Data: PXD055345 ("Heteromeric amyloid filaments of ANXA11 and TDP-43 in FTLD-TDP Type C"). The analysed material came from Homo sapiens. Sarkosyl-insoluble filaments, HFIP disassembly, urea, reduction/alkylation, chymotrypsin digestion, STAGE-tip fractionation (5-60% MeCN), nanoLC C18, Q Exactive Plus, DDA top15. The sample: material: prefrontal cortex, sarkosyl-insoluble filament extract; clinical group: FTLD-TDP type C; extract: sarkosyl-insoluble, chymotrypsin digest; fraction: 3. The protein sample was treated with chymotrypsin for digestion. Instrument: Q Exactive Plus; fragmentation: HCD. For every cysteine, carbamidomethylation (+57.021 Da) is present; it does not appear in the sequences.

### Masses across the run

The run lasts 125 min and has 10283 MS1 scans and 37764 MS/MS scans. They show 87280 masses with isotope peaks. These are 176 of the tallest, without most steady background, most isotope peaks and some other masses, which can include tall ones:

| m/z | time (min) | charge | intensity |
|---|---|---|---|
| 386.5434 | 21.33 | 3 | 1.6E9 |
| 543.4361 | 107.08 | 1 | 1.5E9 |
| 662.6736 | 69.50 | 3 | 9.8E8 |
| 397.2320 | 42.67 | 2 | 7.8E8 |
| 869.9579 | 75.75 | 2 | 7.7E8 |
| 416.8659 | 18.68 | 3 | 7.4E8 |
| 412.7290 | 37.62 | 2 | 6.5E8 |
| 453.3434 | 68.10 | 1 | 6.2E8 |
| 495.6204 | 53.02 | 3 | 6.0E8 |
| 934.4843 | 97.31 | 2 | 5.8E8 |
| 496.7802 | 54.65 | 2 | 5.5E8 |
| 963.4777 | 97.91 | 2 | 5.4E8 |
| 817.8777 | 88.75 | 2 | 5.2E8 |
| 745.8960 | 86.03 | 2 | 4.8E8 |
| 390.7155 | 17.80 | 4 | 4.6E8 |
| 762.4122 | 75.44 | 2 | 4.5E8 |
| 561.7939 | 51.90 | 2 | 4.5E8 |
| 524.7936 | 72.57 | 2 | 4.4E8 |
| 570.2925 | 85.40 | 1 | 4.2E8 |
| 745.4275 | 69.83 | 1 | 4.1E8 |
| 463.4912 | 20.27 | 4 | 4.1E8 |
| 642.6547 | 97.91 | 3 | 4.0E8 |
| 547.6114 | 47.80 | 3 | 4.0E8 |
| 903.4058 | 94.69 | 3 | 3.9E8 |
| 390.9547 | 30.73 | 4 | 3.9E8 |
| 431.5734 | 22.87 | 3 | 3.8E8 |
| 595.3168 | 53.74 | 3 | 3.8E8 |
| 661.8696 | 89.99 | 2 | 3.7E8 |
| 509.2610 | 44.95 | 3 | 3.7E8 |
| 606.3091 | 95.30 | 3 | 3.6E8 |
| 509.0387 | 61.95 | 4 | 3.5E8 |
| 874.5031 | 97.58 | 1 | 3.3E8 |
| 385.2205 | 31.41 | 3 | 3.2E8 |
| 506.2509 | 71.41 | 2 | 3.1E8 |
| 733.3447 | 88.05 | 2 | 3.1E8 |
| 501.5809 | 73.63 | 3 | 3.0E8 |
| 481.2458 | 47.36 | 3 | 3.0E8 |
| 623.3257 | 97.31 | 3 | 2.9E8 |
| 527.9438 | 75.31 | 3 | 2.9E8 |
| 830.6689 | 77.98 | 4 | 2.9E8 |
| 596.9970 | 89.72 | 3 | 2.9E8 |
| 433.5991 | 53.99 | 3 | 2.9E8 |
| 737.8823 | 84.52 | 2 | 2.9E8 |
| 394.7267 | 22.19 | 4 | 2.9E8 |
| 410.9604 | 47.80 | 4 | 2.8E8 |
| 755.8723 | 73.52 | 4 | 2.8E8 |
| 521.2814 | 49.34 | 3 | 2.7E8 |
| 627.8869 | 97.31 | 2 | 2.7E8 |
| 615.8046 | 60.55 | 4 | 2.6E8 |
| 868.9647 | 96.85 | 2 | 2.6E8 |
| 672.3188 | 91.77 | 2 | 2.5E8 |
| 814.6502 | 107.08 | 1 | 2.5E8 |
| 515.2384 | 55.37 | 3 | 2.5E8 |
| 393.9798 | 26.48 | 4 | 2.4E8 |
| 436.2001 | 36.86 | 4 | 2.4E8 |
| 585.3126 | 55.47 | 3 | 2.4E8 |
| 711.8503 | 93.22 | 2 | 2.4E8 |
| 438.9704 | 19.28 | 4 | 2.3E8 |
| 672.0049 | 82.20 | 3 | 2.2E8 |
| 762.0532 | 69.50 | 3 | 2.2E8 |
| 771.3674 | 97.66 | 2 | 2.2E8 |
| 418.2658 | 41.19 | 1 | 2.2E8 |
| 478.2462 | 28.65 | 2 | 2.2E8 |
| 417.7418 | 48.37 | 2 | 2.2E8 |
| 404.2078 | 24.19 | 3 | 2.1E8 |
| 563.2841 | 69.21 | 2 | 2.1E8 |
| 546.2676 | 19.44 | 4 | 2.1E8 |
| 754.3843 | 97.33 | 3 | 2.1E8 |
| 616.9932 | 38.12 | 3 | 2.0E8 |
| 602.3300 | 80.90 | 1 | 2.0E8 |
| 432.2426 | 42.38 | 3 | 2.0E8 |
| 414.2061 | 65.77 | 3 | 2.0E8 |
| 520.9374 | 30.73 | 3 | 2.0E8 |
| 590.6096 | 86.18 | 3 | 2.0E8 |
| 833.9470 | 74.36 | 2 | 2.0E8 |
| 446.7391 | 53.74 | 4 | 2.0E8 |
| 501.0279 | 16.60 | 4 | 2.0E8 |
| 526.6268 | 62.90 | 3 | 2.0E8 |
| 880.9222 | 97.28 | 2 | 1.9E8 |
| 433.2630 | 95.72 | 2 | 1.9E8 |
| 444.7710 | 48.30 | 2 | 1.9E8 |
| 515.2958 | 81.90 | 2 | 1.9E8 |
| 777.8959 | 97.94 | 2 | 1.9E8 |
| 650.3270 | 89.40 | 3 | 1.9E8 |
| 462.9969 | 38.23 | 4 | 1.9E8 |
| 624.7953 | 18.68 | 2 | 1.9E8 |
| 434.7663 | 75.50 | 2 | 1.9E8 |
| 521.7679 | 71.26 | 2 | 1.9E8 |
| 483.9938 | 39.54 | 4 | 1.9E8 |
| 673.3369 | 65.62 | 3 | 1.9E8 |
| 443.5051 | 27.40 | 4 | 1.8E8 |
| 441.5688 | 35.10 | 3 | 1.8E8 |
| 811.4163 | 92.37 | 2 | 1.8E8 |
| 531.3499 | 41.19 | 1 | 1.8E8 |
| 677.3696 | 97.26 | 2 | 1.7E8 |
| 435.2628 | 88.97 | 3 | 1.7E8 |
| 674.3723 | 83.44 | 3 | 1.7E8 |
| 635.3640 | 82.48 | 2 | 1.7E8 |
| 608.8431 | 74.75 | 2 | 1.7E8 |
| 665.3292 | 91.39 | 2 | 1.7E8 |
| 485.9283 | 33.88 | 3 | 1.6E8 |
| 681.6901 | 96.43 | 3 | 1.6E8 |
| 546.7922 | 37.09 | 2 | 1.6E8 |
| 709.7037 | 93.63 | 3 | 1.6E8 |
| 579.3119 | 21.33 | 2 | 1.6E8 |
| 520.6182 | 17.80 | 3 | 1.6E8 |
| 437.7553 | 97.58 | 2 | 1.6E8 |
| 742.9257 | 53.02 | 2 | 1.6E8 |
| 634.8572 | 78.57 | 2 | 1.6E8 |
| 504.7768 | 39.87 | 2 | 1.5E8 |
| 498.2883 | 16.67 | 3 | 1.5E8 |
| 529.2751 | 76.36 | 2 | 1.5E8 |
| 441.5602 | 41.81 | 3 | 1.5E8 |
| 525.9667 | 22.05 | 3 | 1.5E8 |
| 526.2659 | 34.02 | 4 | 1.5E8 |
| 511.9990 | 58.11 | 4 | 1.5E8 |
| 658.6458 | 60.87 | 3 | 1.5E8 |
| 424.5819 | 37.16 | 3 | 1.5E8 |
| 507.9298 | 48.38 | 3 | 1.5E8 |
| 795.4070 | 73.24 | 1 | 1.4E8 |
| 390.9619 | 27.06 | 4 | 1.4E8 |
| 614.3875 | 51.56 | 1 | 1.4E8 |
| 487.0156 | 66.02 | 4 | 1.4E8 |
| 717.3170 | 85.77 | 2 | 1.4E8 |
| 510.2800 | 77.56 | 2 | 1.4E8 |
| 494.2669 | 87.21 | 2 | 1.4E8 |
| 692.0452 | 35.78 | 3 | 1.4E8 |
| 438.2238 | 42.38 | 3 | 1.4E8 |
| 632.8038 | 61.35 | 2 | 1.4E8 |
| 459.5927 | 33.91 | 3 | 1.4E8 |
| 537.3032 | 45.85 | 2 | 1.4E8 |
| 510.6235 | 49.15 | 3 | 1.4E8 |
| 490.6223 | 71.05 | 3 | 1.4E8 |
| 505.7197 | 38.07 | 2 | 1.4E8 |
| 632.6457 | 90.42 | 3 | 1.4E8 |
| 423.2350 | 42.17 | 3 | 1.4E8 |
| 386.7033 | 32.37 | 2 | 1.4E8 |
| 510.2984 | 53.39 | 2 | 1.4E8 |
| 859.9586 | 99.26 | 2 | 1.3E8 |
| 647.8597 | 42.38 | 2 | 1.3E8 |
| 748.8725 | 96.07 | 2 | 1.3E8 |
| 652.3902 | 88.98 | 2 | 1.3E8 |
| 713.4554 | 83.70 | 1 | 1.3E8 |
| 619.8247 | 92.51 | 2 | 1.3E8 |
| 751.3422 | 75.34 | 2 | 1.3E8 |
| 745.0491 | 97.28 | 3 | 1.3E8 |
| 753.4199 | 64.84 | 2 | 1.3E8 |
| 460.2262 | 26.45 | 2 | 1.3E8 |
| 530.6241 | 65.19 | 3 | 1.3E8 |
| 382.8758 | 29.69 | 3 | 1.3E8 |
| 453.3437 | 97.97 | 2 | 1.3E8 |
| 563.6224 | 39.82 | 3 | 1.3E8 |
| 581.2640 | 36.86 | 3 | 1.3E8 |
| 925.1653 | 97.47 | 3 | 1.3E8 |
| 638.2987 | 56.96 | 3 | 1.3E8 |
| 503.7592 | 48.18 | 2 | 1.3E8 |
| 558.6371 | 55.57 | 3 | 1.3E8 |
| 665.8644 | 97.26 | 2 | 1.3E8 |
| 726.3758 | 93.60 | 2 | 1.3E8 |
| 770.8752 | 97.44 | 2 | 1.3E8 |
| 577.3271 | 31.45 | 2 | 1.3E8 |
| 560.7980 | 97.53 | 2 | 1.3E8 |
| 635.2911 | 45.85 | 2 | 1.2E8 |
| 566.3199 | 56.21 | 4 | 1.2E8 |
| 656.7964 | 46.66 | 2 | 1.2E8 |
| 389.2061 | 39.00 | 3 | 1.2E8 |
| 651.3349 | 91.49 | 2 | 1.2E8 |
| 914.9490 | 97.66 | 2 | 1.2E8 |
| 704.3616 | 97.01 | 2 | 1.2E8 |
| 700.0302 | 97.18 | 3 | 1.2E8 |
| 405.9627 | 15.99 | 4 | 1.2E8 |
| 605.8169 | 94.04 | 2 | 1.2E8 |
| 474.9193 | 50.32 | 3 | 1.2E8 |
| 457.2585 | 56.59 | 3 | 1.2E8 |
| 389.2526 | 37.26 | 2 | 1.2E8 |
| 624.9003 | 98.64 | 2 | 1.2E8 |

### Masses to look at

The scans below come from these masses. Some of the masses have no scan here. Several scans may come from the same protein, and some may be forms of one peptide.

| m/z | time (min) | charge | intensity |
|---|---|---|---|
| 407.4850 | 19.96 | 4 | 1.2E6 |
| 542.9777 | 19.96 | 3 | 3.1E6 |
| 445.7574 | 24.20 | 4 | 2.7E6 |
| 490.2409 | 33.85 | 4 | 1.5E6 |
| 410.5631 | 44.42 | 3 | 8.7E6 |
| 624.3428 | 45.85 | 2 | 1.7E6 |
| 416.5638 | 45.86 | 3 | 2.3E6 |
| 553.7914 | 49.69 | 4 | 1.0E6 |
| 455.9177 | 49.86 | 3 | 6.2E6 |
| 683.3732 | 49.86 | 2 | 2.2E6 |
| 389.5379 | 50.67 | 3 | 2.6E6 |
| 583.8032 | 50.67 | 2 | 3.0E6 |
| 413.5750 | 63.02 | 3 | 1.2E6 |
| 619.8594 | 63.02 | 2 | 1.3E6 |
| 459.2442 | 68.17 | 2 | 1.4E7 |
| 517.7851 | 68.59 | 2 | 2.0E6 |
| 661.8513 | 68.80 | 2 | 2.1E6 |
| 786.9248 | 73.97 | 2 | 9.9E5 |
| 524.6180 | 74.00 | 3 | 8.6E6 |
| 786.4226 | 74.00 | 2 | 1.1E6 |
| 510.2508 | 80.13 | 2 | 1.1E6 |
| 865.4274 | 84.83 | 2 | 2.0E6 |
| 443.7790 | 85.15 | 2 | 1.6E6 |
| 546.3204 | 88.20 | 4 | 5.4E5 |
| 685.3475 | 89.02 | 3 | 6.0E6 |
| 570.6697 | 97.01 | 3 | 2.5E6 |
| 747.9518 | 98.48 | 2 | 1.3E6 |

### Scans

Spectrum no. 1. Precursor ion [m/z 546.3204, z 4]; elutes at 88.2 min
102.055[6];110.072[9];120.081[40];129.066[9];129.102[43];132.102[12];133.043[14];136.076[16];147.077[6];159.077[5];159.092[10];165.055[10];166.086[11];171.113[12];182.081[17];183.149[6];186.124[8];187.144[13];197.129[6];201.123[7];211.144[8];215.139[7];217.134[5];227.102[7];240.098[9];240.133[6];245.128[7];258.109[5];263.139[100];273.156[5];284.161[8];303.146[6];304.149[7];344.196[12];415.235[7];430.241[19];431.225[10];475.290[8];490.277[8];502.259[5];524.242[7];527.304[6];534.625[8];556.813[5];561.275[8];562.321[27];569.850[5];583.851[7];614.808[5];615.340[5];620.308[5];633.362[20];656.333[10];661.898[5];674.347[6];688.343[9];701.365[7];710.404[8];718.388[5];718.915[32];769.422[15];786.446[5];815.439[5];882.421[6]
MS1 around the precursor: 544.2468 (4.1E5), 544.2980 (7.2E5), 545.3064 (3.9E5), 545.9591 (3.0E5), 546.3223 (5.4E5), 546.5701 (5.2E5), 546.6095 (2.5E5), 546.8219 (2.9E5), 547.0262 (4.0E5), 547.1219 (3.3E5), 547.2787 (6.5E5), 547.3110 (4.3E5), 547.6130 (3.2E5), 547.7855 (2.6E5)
Fragment assignments: 102.055 is imm(E) | 132.102 is y1 | 201.123 is y4-NH3++ | 273.156 is SGK internal | 284.161 is SVP internal | 344.196 is ASGK internal | 430.241 is b4 | 475.290 is y5 | 490.277 is b9-NH3++ | 556.813 is y12-NH3++ | 562.321 is y6 | 583.851 is b11++ | 615.340 is y7-H2O | 633.362 is y7 | 656.333 is b6 | 661.898 is b13++ | 710.404 is b14-NH3++ | 718.915 is b14++ | 769.422 is b7
Peptide call: SRSVPELKVGIVGNLASGKSAL
Certainty: near certain, 99%

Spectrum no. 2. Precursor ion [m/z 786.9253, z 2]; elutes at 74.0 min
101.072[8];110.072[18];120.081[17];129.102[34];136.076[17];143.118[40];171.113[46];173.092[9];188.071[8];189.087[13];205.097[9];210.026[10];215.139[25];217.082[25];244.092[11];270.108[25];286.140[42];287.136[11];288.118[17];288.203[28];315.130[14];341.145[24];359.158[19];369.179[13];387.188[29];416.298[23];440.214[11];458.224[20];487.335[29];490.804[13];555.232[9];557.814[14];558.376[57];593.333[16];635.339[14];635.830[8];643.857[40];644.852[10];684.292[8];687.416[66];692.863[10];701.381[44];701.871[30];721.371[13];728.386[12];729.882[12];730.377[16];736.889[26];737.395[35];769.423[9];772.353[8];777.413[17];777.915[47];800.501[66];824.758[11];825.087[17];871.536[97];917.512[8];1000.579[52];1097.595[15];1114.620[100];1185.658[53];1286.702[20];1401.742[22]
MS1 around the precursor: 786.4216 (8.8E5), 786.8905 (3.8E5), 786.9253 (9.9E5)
Fragment assignments: 143.118 is a2 | 171.113 is b2 | 173.092 is TA internal | 189.087 is DT-CO internal | 217.082 is DT internal | 244.092 is NE internal | 270.108 is ADT-H2O internal | 286.140 is b3 | 287.136 is TAN internal | 288.118 is ADT internal | 288.203 is y2 | 315.130 is ANE internal | 359.158 is ADTA internal | 369.179 is b4-H2O | 387.188 is b4 | 416.298 is y3 | 440.214 is b5-H2O | 458.224 is b5 | 487.335 is y4 | 557.814 is y10++ | 558.376 is y5 | 593.333 is y11++ | 635.339 is y12-NH3++ | 643.857 is y12++ | 687.416 is y6 | 692.863 is y13-NH3++ | 736.889 is y14++ | 737.395 is y14++ isotope | 772.353 is b8 | 777.413 is precursor-H2O++ | 777.915 is precursor-NH3++ | 800.501 is y7 | 871.536 is y8 | 1000.579 is y9 | 1097.595 is y10-NH3 | 1114.620 is y10 | 1185.658 is y11 | 1286.702 is y12 | 1401.742 is y13
Peptide call: VADTANEALEAAKRL selected as M+1
Certainty: near certain, 99%

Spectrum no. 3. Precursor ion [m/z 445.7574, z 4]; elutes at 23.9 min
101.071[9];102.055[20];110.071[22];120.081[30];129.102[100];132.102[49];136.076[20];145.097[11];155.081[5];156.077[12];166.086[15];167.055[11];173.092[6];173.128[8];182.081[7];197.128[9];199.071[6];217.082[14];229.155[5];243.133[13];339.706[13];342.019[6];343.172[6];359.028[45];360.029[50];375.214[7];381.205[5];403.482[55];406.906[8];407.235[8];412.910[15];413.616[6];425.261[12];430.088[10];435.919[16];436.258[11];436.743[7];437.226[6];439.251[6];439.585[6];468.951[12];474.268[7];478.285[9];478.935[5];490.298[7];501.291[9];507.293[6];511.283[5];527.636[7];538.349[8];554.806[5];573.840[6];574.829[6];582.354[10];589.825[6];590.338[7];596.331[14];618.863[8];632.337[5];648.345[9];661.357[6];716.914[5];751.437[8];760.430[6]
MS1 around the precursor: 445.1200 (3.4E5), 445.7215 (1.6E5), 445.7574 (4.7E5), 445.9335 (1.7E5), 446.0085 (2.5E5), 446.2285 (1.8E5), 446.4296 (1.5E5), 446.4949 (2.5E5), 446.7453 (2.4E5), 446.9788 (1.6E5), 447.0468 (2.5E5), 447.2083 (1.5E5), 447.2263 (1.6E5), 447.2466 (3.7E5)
Fragment assignments: no assignments
Peptide call: unidentified

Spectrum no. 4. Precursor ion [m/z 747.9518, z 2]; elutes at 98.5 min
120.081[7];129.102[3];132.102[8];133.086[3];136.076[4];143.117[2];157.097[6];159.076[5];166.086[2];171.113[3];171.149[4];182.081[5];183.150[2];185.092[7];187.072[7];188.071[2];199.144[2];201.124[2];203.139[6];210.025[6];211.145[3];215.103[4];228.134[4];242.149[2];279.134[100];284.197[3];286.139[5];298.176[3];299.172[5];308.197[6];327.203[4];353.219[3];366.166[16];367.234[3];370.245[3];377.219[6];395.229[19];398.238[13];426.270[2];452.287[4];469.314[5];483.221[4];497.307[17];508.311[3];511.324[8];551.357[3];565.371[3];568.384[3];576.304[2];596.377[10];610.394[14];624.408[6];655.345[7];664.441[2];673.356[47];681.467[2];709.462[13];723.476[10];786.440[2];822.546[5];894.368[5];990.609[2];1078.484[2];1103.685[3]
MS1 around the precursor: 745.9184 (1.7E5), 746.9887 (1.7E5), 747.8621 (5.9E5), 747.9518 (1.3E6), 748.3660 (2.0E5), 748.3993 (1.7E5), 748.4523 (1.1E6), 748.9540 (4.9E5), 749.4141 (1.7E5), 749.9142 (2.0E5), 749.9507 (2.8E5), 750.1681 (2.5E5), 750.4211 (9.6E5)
Fragment assignments: 129.102 is VG-CO internal | 136.076 is imm(Y) | 143.117 is GL-CO internal | 157.097 is VG internal | 171.113 is GL internal | 171.149 is a2 | 182.081 is y1 | 183.150 is LP-CO internal | 185.092 is SP internal | 199.144 is b2 | 201.124 is LS internal | 211.145 is LP internal | 228.134 is GGL internal | 242.149 is GLA internal | 279.134 is y2 | 284.197 is LAV internal | 298.176 is PLS internal | 299.172 is GGLA internal | 308.197 is LPP internal | 327.203 is VGGL internal | 366.166 is y3 | 395.229 is PPLS internal | 426.270 is b5 | 469.314 is a6 | 497.307 is b6 | 568.384 is a7 | 576.304 is y5 | 596.377 is b7 | 655.345 is y6-H2O | 673.356 is y6 | 681.467 is a8 | 709.462 is b8 | 786.440 is y7 | 822.546 is b9
Peptide call: VVGGLAVILPPLSPY
Certainty: near certain, 99%

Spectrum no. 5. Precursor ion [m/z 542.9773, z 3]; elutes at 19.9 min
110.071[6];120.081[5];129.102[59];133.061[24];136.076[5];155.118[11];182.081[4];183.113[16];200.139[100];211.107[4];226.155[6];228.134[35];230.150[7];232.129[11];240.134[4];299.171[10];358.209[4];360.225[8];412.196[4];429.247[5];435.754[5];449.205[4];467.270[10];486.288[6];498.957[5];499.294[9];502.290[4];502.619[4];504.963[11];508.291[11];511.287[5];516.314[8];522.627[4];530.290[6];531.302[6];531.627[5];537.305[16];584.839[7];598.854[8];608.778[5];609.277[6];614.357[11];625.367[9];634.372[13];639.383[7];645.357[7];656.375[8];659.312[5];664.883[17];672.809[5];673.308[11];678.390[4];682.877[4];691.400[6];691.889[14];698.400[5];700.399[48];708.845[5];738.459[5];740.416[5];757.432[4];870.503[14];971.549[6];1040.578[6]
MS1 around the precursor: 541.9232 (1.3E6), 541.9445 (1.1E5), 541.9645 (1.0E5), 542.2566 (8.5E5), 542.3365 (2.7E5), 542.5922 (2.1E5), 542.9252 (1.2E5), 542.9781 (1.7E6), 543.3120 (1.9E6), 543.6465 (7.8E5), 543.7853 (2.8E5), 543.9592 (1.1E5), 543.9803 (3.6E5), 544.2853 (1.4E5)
Fragment assignments: 133.061 is y1 | 200.139 is a2 | 211.107 is b2-NH3 | 226.155 is PK internal | 228.134 is b2 | 230.150 is y4++ | 232.129 is y2 | 299.171 is b3 | 358.209 is TKQ internal | 360.225 is y3 | 429.247 is ATKQ internal | 435.754 is y8++ | 467.270 is y13+++ | 504.963 is y14+++ | 511.287 is b5-NH3 | 516.314 is y5 | 537.305 is precursor-NH3+++ | 614.357 is y11++ | 639.383 is PKEGVK internal | 645.357 is y6 | 656.375 is b6 | 664.883 is y12++ | 691.400 is y13-H2O++ | 691.889 is y13-NH3++ | 698.400 is b13++ | 700.399 is y13++ | 870.503 is y8 | 971.549 is y9
Peptide call: NLATKQTPKEGVKVN
Certainty: near certain, 99%

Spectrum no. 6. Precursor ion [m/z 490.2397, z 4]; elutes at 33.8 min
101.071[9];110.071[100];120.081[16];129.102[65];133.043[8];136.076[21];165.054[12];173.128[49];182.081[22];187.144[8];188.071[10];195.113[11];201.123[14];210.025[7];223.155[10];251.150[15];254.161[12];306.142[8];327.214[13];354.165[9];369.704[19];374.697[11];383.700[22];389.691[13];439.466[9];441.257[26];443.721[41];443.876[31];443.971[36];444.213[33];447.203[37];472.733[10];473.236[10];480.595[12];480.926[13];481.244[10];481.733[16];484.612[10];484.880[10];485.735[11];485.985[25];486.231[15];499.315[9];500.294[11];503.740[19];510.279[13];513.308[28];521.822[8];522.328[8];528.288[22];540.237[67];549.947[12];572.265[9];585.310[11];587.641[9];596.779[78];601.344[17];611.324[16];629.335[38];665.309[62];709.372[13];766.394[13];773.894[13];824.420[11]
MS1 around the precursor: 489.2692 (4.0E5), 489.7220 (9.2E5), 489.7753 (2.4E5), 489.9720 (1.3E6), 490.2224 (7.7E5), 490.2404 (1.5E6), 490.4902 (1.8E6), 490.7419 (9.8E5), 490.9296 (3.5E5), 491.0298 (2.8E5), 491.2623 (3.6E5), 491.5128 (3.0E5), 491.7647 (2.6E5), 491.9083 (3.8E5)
Fragment assignments: 110.071 is imm(H) | 133.043 is imm(C(cam)) | 223.155 is HI-CO internal | 251.150 is HI internal | 306.142 is y2 | 327.214 is b3 | 374.697 is b7-H2O++ | 383.700 is b7++ | 389.691 is y5++ | 441.257 is b4 | 443.876 is y10+++ | 444.213 is y10+++ isotope | 447.203 is y6++ | 473.236 is RCR internal | 485.735 is precursor-H2O++++ | 485.985 is precursor-NH3++++ | 486.231 is precursor-NH3++++ isotope | 500.294 is a5 | 510.279 is b5-H2O | 528.288 is b5 | 540.237 is y8++ | 596.779 is y9++ | 601.344 is a6 | 611.324 is b6-H2O | 629.335 is b6 | 665.309 is y10++ | 766.394 is b7
Peptide call: RGLNSTHIGEDRCRTW
Certainty: near certain, 99%

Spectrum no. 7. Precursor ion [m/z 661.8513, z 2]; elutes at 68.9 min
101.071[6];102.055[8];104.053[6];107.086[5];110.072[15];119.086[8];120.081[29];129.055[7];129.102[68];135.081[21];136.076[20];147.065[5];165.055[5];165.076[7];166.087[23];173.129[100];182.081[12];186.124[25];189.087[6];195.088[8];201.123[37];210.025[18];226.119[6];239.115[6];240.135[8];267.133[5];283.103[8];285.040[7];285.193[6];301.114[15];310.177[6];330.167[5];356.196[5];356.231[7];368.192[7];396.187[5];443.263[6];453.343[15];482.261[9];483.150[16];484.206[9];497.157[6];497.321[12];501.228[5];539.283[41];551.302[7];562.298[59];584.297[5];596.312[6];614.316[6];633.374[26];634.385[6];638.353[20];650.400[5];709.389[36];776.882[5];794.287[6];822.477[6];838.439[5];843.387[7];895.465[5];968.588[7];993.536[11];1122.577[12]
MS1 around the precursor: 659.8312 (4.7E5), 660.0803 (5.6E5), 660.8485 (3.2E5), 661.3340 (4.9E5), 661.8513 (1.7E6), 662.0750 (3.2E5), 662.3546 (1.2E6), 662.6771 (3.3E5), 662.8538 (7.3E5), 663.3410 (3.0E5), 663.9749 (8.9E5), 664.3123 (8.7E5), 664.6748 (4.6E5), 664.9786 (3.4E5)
Fragment assignments: 102.055 is imm(E) | 120.081 is imm(F) | 166.087 is y1 | 173.129 is a2 | 186.124 is GK internal | 189.087 is ST internal | 201.123 is b2 | 267.133 is y2 | 283.103 is EGN-H2O internal | 285.193 is VGK internal | 301.114 is EGN internal | 330.167 is b3 | 356.196 is GNIA internal | 356.231 is AVGK internal | 482.261 is y4 | 484.206 is b5-NH3 | 501.228 is b5 | 539.283 is y5 | 614.316 is b6 | 638.353 is y6 | 709.389 is y7 | 822.477 is y8 | 993.536 is y10 | 1122.577 is y11
Peptide call: SIEGNIAVGKSTF
Certainty: near certain, 99%

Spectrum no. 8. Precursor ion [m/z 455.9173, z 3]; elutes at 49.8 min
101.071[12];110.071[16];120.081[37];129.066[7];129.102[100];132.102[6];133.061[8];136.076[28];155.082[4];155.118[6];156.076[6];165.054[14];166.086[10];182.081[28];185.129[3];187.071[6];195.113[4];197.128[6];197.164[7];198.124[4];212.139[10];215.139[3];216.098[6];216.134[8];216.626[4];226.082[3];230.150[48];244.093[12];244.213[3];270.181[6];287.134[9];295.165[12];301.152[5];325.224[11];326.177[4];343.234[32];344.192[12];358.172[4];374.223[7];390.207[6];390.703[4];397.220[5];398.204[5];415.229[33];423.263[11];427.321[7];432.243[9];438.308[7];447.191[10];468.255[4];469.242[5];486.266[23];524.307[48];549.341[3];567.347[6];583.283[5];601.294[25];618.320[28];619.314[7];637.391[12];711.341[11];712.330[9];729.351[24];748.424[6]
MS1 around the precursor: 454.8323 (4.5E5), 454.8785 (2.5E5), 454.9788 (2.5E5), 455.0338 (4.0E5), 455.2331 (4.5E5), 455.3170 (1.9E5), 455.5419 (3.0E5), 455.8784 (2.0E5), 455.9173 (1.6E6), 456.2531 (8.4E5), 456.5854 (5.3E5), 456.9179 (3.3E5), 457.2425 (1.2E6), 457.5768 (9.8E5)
Fragment assignments: 101.071 is imm(Q) | 136.076 is imm(Y) | 182.081 is y1 | 187.071 is AD internal | 197.128 is IT-H2O internal | 198.124 is b2-H2O | 212.139 is TK-H2O internal | 215.139 is IT internal | 216.098 is SQ internal | 216.134 is b2 | 230.150 is TK internal | 244.093 is DQ internal | 287.134 is SQA internal | 295.165 is y2 | 301.152 is b6++ | 325.224 is ITK-H2O internal | 343.234 is ITK internal | 344.192 is b3 | 358.172 is SQAA internal | 374.223 is y6-H2O++ | 397.220 is b4-H2O | 398.204 is b4-NH3 | 415.229 is b4 | 423.263 is y3 | 468.255 is b5-H2O | 469.242 is b5-NH3 | 486.266 is b5 | 524.307 is y4 | 583.283 is b6-H2O | 601.294 is b6 | 637.391 is y5 | 711.341 is b7-H2O | 712.330 is b7-NH3 | 729.351 is b7 | 748.424 is y6-NH3
Peptide call: KSQAADQITKLY
Certainty: near certain, 99%

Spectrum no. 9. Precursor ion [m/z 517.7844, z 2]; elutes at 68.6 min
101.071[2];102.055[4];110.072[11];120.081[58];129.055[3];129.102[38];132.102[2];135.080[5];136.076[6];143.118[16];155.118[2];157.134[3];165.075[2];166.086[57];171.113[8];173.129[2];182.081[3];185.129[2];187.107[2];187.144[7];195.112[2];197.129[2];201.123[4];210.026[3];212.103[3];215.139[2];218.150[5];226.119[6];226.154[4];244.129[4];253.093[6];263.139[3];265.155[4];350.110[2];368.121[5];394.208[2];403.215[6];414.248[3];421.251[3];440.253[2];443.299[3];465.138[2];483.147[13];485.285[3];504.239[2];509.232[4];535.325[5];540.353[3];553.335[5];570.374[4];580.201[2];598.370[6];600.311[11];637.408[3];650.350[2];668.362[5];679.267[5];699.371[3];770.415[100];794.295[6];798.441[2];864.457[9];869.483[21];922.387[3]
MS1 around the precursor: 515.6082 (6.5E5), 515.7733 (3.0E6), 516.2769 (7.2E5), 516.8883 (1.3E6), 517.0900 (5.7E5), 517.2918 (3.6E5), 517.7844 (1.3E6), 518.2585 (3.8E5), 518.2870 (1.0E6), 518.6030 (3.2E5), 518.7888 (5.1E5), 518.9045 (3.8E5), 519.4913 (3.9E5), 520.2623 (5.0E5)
Fragment assignments: 120.081 is imm(F) | 143.118 is a2 | 157.134 is AI-CO internal | 166.086 is y1 | 171.113 is b2 | 185.129 is AI internal | 187.107 is VS internal | 265.155 is y2 | 414.248 is b4 | 485.285 is b5 | 570.374 is a6 | 598.370 is b6 | 770.415 is b8 | 864.457 is y8 | 869.483 is b9
Peptide call: AVSRAIGDVF
Certainty: near certain, 99%

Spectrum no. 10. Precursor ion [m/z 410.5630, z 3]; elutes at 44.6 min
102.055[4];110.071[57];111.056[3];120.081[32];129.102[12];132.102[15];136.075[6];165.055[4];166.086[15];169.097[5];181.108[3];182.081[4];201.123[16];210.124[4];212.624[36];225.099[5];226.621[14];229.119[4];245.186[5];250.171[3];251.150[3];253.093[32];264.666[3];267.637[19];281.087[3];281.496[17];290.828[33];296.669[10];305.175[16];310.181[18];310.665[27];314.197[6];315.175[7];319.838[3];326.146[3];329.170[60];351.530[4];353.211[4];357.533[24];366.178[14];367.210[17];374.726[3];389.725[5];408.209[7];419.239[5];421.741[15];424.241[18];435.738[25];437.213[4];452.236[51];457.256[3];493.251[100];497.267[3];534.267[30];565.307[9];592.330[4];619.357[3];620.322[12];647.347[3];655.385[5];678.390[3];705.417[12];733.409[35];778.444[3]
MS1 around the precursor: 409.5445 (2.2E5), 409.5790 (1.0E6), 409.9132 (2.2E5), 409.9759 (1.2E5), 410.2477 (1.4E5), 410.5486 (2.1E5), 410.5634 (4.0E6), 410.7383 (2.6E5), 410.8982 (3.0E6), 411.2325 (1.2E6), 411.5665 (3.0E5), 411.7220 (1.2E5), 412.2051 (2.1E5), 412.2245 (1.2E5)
Fragment assignments: 110.071 is imm(H) | 132.102 is y1 | 169.097 is PA internal | 201.123 is DI-CO internal | 225.099 is HD-CO internal | 226.621 is b4++ | 229.119 is DI internal | 245.186 is y2 | 251.150 is IH internal | 253.093 is HD internal | 310.665 is b6++ | 315.175 is b3 | 366.178 is IHD internal | 367.210 is b7++ | 389.725 is y7++ | 419.239 is HPAI internal | 424.241 is a4 | 435.738 is b8++ | 437.213 is AIHD internal | 452.236 is b4 | 493.251 is b9++ | 497.267 is y4 | 534.267 is PAIHD internal | 592.330 is a6 | 620.322 is b6 | 647.347 is PAIHDI internal | 705.417 is a7 | 733.409 is b7 | 778.444 is y7
Peptide call: RGTHPAIHDIL
Certainty: near certain, 99%

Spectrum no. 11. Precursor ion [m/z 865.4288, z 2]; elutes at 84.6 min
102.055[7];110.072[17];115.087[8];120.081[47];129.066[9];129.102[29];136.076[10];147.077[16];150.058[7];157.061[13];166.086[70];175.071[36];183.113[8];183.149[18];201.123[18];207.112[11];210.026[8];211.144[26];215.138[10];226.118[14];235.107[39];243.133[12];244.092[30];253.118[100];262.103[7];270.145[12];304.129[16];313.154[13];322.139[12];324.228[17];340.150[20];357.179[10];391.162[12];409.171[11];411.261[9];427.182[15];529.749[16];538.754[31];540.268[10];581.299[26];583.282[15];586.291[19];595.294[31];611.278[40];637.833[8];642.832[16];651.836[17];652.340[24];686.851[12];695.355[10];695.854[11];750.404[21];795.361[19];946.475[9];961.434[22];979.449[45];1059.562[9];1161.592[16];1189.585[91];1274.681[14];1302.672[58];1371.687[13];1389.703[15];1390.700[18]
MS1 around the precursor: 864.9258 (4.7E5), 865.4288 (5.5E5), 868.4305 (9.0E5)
Fragment assignments: no assignments
Peptide call: no reliable match

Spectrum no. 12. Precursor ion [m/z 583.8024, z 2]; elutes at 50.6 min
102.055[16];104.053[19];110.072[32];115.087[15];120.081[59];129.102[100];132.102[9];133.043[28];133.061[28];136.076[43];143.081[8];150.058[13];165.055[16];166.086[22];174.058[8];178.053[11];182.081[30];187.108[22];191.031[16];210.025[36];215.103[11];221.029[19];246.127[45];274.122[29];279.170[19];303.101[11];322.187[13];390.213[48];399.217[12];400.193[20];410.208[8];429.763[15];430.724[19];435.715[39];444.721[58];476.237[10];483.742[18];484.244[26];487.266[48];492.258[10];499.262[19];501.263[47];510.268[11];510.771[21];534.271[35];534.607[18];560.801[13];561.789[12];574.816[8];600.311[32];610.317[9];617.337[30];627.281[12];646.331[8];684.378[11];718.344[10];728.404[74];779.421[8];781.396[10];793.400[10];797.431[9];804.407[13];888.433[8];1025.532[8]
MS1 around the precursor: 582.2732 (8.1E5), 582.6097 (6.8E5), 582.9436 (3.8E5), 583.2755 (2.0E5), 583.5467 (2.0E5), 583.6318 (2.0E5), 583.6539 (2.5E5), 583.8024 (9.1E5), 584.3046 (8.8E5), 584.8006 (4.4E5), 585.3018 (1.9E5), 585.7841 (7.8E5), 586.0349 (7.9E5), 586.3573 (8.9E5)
Fragment assignments: 120.081 is imm(F) | 133.043 is imm(C(cam)) | 166.086 is y1 | 279.170 is y2 | 400.193 is b3 | 435.715 is b7-H2O++ | 444.721 is b7++ | 492.258 is b8-H2O++ | 499.262 is b4 | 501.263 is b8++ | 600.311 is b5 | 728.404 is b6 | 888.433 is b7
Peptide call: RQDVTKCLF
Certainty: near certain, 99%

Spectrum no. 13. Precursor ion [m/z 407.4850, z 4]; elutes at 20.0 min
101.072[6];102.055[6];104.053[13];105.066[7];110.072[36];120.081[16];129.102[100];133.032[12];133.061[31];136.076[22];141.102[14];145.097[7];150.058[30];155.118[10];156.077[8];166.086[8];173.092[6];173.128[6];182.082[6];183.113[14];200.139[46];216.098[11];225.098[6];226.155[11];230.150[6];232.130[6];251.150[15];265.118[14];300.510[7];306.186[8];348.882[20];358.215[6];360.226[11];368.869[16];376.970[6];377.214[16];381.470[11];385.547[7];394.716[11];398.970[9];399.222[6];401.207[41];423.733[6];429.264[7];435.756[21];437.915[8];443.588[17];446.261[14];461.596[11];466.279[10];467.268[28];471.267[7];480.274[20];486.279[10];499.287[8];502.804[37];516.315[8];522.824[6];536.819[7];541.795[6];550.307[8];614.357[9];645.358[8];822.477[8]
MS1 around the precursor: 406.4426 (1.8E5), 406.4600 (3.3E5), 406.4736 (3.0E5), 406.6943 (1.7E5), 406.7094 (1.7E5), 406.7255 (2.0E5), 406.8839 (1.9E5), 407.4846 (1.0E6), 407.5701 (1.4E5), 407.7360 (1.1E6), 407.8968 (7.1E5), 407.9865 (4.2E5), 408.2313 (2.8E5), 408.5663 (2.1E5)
The same neutral mass as scan 5, at another charge and at about the same time. The peaks in common include that scan's y2, y3, y4++, y5, y6, y8++, y11++ and y13+++.
Fragment assignments: 101.072 is imm(Q) | 102.055 is imm(E) | 133.061 is y1 | 200.139 is a2 | 230.150 is y4++ | 232.130 is y2 | 360.226 is y3 | 435.756 is y8++ | 443.588 is y12+++ | 467.268 is y13+++ | 486.279 is y9++ | 499.287 is y5-NH3 | 516.315 is y5 | 541.795 is y10-NH3++ | 550.307 is y10++ | 614.357 is y11++ | 645.358 is y6
Peptide call: NLATKQTPKEGVKVN
Certainty: near certain, 99%

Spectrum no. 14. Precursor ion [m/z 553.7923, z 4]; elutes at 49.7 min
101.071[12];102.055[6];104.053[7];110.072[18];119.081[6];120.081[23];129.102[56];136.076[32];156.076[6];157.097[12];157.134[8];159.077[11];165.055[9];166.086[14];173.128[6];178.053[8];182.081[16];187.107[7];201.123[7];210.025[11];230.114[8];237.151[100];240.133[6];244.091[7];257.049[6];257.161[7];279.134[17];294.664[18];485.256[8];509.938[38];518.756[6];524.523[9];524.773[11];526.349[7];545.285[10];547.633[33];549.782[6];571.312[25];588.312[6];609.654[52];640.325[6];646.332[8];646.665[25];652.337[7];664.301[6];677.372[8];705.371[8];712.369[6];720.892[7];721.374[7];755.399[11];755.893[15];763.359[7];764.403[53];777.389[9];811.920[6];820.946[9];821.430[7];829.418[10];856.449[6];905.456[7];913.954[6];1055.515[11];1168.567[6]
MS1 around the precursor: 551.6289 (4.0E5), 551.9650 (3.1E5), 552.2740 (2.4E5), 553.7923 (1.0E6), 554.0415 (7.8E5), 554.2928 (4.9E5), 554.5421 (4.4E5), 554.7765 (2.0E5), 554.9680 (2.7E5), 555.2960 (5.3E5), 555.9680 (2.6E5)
Fragment assignments: 101.071 is imm(Q) | 129.102 is a2 | 157.097 is b2 | 159.077 is GT internal | 173.128 is IS-CO internal | 201.123 is IS internal | 230.114 is TQ internal | 237.151 is y4++ | 240.133 is b3-H2O | 244.091 is QD internal | 294.664 is y5++ | 509.938 is y14+++ | 547.633 is y15+++ | 571.312 is y16+++ | 609.654 is y17+++ | 640.325 is b13-H2O++ | 652.337 is y18+++ | 677.372 is y12++ | 712.369 is y13-NH3++ | 720.892 is y13++ | 755.399 is b15++ | 755.893 is y14-NH3++ | 764.403 is y14++ | 820.946 is y15++ | 905.456 is y17-NH3++
Peptide call: VGTQDAISSANPRVIDDARAR
Certainty: near certain, 99%

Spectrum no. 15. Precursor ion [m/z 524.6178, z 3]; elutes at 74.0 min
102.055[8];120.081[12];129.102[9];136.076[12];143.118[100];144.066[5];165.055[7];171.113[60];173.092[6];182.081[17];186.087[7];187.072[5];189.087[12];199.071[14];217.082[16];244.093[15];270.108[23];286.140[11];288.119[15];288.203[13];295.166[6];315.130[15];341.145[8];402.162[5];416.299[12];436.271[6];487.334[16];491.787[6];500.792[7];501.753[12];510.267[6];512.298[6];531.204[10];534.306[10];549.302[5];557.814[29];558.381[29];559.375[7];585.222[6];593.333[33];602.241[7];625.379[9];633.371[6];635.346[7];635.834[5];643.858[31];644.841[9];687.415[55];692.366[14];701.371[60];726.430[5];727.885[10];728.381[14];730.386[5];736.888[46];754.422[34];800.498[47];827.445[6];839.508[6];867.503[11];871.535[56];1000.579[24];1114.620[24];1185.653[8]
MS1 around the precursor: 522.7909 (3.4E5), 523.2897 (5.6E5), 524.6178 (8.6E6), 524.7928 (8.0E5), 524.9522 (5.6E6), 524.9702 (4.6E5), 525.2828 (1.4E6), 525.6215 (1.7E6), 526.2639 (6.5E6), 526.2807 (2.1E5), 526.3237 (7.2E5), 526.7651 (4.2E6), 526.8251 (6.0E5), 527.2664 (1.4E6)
Fragment assignments: 102.055 is imm(E) | 143.118 is a2 | 171.113 is b2 | 173.092 is TA internal | 186.087 is AN internal | 187.072 is AD internal | 189.087 is DT-CO internal | 199.071 is DT-H2O internal | 217.082 is DT internal | 244.093 is NE internal | 270.108 is ADT-H2O internal | 286.140 is b3 | 288.119 is ADT internal | 288.203 is y2 | 315.130 is ANE internal | 402.162 is DTAN internal | 416.299 is y3 | 436.271 is y8++ | 487.334 is y4 | 491.787 is y9-H2O++ | 500.792 is y9++ | 549.302 is y10-NH3++ | 557.814 is y10++ | 593.333 is y11++ | 635.346 is y12-NH3++ | 643.858 is y12++ | 687.415 is y6 | 692.366 is y13-H2O++ | 701.371 is y13++ | 727.885 is y14-H2O++ | 728.381 is y14-NH3++ | 736.888 is y14++ | 800.498 is y7 | 871.535 is y8 | 1000.579 is y9 | 1114.620 is y10 | 1185.653 is y11
Peptide call: VADTANEALEAAKRL
Certainty: near certain, 99%

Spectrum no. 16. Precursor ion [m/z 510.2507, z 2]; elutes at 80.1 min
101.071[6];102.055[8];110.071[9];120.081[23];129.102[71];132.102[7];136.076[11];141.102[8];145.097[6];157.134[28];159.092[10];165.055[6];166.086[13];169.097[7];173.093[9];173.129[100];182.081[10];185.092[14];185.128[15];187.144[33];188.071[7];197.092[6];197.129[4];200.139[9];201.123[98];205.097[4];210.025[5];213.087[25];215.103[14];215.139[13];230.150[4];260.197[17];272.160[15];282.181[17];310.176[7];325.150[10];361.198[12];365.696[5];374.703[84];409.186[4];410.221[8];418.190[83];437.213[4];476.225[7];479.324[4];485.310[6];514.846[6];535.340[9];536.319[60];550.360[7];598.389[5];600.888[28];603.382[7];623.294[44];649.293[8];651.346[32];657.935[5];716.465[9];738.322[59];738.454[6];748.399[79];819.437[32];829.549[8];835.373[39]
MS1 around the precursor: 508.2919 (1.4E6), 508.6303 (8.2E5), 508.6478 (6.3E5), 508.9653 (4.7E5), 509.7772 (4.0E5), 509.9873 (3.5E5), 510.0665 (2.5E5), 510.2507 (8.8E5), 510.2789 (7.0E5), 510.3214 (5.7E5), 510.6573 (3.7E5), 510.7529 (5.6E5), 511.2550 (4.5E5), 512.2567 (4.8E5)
Fragment assignments: 120.081 is imm(F) | 157.134 is a2 | 159.092 is imm(W) | 185.128 is b2 | 205.097 is y1 | 282.181 is b3 | 361.198 is y2 | 409.186 is y6-H2O++ | 418.190 is y6++ | 476.225 is y3 | 623.294 is y4 | 738.322 is y5 | 835.373 is y6
Peptide call: LAPDFDRW
Certainty: near certain, 99%

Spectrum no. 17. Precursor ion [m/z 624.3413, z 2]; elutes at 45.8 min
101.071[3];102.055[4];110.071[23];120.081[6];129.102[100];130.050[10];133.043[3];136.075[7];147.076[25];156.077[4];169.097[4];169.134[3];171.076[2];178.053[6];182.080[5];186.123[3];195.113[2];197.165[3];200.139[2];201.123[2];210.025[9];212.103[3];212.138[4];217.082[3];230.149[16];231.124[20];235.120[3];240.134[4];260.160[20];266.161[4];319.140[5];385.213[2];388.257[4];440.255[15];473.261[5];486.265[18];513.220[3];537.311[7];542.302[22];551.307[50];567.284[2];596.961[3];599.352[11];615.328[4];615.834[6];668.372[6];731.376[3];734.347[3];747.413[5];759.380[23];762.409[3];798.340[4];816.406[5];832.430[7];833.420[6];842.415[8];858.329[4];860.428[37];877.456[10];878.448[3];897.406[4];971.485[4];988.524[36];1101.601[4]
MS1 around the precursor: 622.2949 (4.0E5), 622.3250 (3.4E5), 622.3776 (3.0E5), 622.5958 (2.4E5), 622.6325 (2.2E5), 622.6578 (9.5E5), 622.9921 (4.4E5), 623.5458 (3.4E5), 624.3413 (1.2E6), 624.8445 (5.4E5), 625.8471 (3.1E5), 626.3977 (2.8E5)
Fragment assignments: 101.071 is imm(Q) | 130.050 is y1-NH3 | 133.043 is imm(C(cam)) | 147.076 is y1 | 212.138 is TK-H2O internal | 217.082 is TD internal | 230.149 is TK internal | 260.160 is y2 | 388.257 is y3 | 486.265 is b4 | 542.302 is b9-H2O++ | 551.307 is b9++ | 599.352 is b5 | 615.834 is precursor-NH3++ | 759.380 is b6 | 762.409 is y6 | 832.430 is a7 | 842.415 is b7-H2O | 860.428 is b7 | 988.524 is b8 | 1101.601 is b9
Peptide call: RLTDLCTKIQ
Certainty: near certain, 99%

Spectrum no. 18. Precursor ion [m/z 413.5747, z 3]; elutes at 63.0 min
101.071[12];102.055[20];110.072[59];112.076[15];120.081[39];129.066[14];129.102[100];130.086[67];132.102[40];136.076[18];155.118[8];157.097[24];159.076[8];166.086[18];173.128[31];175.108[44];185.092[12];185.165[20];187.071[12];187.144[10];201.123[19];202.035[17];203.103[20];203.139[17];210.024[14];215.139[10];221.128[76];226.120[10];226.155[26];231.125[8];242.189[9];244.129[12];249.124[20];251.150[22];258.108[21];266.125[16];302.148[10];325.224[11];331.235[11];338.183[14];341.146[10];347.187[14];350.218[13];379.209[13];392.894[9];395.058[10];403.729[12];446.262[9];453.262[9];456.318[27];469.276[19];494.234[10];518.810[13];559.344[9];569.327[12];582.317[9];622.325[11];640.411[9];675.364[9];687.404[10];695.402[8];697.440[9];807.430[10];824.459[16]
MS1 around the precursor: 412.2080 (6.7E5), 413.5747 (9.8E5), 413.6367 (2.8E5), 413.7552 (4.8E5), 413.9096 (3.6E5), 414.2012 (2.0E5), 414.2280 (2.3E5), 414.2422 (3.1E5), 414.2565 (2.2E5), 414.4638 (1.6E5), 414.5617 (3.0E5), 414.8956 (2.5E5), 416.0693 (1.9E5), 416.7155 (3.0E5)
Fragment assignments: 101.071 is imm(Q) | 110.072 is imm(H) | 132.102 is y1 | 175.108 is a2 | 185.092 is b2-H2O | 203.103 is b2 | 203.139 is y2 | 331.235 is y3 | 350.218 is VIH internal | 379.209 is IHQ internal | 403.729 is y7-H2O++ | 446.262 is y4 | 469.276 is y8++ | 494.234 is HQLD internal | 518.810 is y9++ | 559.344 is y5 | 687.404 is y6 | 807.430 is y7-NH3 | 824.459 is y7
Peptide call: TTVIHQLDKAL
Certainty: near certain, 99%

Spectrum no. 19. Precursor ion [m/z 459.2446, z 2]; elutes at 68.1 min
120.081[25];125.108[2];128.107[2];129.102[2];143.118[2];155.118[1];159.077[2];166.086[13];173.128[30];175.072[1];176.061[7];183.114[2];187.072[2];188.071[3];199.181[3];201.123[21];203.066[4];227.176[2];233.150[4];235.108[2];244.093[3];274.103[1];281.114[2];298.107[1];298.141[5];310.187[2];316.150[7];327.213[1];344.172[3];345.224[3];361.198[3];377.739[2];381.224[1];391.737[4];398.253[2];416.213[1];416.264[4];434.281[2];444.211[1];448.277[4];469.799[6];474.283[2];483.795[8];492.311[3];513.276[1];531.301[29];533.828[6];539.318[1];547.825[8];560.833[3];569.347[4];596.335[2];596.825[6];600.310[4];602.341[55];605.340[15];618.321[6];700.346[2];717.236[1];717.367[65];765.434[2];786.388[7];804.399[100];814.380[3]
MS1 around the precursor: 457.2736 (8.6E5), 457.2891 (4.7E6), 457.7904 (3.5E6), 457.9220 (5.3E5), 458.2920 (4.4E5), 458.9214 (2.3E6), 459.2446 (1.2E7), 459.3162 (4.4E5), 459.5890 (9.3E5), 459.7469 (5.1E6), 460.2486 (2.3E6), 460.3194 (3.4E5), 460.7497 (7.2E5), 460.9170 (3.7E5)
Fragment assignments: 159.077 is DA-CO internal | 173.128 is a2 | 175.072 is SD-CO internal | 183.114 is b2-H2O | 187.072 is DA internal | 201.123 is b2 | 203.066 is SD internal | 244.093 is DAG internal | 274.103 is SDA internal | 298.141 is b3-H2O | 316.150 is b3 | 327.213 is GLR internal | 344.172 is y2-NH3 | 361.198 is y2 | 398.253 is AGLR internal | 416.213 is a5 | 444.211 is b5 | 474.283 is y3 | 531.301 is y4 | 602.341 is y5 | 700.346 is y6-NH3 | 717.367 is y6 | 786.388 is y7-H2O | 804.399 is y7
Peptide call: ISDAGLRW
Certainty: near certain, 99%

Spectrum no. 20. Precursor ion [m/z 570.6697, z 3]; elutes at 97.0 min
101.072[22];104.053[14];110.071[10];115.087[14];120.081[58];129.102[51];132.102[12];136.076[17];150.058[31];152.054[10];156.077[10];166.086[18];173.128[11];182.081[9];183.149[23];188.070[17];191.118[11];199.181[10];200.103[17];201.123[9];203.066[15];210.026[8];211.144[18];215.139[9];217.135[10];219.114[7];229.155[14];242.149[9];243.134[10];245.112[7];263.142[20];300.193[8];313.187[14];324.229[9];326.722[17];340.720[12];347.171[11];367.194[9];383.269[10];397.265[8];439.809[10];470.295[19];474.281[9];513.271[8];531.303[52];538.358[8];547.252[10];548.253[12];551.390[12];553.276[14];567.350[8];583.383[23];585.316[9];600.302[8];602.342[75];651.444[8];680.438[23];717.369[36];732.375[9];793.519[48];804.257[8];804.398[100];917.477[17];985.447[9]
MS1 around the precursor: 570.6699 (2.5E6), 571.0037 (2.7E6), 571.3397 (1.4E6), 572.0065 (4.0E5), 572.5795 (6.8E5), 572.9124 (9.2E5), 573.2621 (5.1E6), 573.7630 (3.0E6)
Relative to scan 19, the neutral mass is about 792.51 Da heavier. Recurring here: that scan's y3, y4, y5, y6 and y7.
Fragment assignments: 215.139 is a2 | 242.149 is AGL internal | 243.134 is b2 | 324.229 is IPL internal | 340.720 is b6++ | 397.265 is b7++ | 470.295 is b4 | 474.281 is y3 | 531.303 is y4 | 583.383 is b5 | 585.316 is y5-NH3 | 602.342 is y5 | 680.438 is b6 | 717.369 is y6 | 793.519 is b7 | 804.398 is y7 | 917.477 is y8
Peptide call: LEKVIPLISDAGLRW
Certainty: near certain, 99%

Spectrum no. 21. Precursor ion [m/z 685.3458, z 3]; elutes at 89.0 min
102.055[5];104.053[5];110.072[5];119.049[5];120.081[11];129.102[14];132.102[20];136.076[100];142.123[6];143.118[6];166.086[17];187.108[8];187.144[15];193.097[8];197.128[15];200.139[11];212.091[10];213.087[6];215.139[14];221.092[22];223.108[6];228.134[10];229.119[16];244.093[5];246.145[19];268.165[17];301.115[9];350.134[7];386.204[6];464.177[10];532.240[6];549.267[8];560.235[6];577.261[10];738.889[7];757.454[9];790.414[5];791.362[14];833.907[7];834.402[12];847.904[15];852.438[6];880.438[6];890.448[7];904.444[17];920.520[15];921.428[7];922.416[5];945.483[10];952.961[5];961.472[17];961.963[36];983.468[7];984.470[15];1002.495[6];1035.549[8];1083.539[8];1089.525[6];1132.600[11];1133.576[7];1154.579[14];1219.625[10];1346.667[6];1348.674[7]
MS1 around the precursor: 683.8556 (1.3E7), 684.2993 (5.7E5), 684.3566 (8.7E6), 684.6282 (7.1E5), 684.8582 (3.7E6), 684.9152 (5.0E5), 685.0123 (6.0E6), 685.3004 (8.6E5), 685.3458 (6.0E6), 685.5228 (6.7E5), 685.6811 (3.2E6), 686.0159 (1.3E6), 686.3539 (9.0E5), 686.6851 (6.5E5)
Fragment assignments: no assignments
Peptide call: not identified

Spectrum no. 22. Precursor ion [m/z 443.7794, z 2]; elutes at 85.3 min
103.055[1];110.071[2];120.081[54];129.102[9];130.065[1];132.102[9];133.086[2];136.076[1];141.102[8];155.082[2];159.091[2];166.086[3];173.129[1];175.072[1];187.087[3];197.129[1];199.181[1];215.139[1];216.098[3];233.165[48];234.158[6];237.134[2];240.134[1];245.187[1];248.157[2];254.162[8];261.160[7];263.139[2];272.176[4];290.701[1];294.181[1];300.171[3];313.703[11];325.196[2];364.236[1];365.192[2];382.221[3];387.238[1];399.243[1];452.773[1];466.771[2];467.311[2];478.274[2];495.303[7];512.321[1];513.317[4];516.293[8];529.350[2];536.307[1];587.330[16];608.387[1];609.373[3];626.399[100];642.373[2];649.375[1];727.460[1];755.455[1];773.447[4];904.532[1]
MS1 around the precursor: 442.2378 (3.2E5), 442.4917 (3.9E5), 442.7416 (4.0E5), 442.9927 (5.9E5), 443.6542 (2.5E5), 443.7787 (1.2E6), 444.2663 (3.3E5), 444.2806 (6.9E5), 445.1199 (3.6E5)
Fragment assignments: 120.081 is imm(F) | 132.102 is y1 | 233.165 is a2 | 245.187 is y2 | 254.162 is PR internal | 261.160 is b2 | 313.703 is y5++ | 382.221 is PRQ internal | 387.238 is y6++ | 495.303 is PRQL internal | 512.321 is y4-NH3 | 529.350 is y4 | 609.373 is y5-NH3 | 626.399 is y5 | 642.373 is b5 | 727.460 is a6 | 755.455 is b6
Peptide call: LFPRQLL
Certainty: very likely, 85%

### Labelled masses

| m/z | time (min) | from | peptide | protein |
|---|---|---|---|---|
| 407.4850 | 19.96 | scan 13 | NLATKQTPKEGVKVN | SUCLG2 |
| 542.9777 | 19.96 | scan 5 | NLATKQTPKEGVKVN | SUCLG2 |
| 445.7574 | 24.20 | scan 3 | unknown | - |
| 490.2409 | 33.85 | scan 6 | RGLNSTHIGEDRCRTW | LETMD1 |
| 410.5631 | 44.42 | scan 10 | RGTHPAIHDIL | LETMD1 |
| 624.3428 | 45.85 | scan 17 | RLTDLCTKIQ | LETMD1 |
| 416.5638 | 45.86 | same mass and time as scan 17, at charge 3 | RLTDLCTKIQ | LETMD1 |
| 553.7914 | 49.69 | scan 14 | VGTQDAISSANPRVIDDARAR | AGAP1 |
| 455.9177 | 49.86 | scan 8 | KSQAADQITKLY | SUCLG2 |
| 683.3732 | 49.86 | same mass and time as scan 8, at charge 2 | KSQAADQITKLY | SUCLG2 |
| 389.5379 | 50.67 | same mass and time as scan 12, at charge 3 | RQDVTKCLF | LETMD1 |
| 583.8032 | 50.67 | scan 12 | RQDVTKCLF | LETMD1 |
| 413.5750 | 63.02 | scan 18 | TTVIHQLDKAL | LETMD1 |
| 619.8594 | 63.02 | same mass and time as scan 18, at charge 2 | TTVIHQLDKAL | LETMD1 |
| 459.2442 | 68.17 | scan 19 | ISDAGLRW | LETMD1 |
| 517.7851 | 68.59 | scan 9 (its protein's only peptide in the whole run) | AVSRAIGDVF | PPM1F (rests on one peptide) |
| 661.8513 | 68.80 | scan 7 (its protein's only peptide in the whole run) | SIEGNIAVGKSTF | DGUOK (rests on one peptide) |
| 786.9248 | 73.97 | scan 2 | VADTANEALEAAKRL selected as M+1 | SUCLG2 |
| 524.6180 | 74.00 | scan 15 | VADTANEALEAAKRL | SUCLG2 |
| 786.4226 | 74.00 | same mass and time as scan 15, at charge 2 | VADTANEALEAAKRL | SUCLG2 |
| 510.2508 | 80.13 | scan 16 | LAPDFDRW | HACD3 |
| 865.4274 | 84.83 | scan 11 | unknown | - |
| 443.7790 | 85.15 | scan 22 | LFPRQLL | LETMD1 |
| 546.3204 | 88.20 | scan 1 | SRSVPELKVGIVGNLASGKSAL | AGAP1 |
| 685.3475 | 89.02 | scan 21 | unknown | - |
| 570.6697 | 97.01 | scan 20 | LEKVIPLISDAGLRW | LETMD1 |
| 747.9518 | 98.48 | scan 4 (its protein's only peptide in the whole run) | VVGGLAVILPPLSPY | NDUFA3 (rests on one peptide) |

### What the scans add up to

- Scans 1 and 14: 2 peptides of Arf-GAP with GTPase, ANK repeat and PH domain-containing protein 1 (AGAP1, Q9UPQ3). These scans cover residues 66-87 and 176-196 of its 857 residues.
- Scans 2, 5, 8, 13 and 15: 3 peptides of Succinate--CoA ligase [GDP-forming] subunit beta, mitochondrial (SUCLG2, Q96I99). These scans cover residues 61-75, 124-138 and 218-229 of its 432 residues.
- Scans 6, 10, 12, 17, 18, 19, 20 and 22: 8 peptides of LETM1 domain-containing protein 1 (LETMD1, Q6P1Q0). These scans cover residues 132-140, 160-166, 198-233, 280-290 and 310-325 of its 360 residues.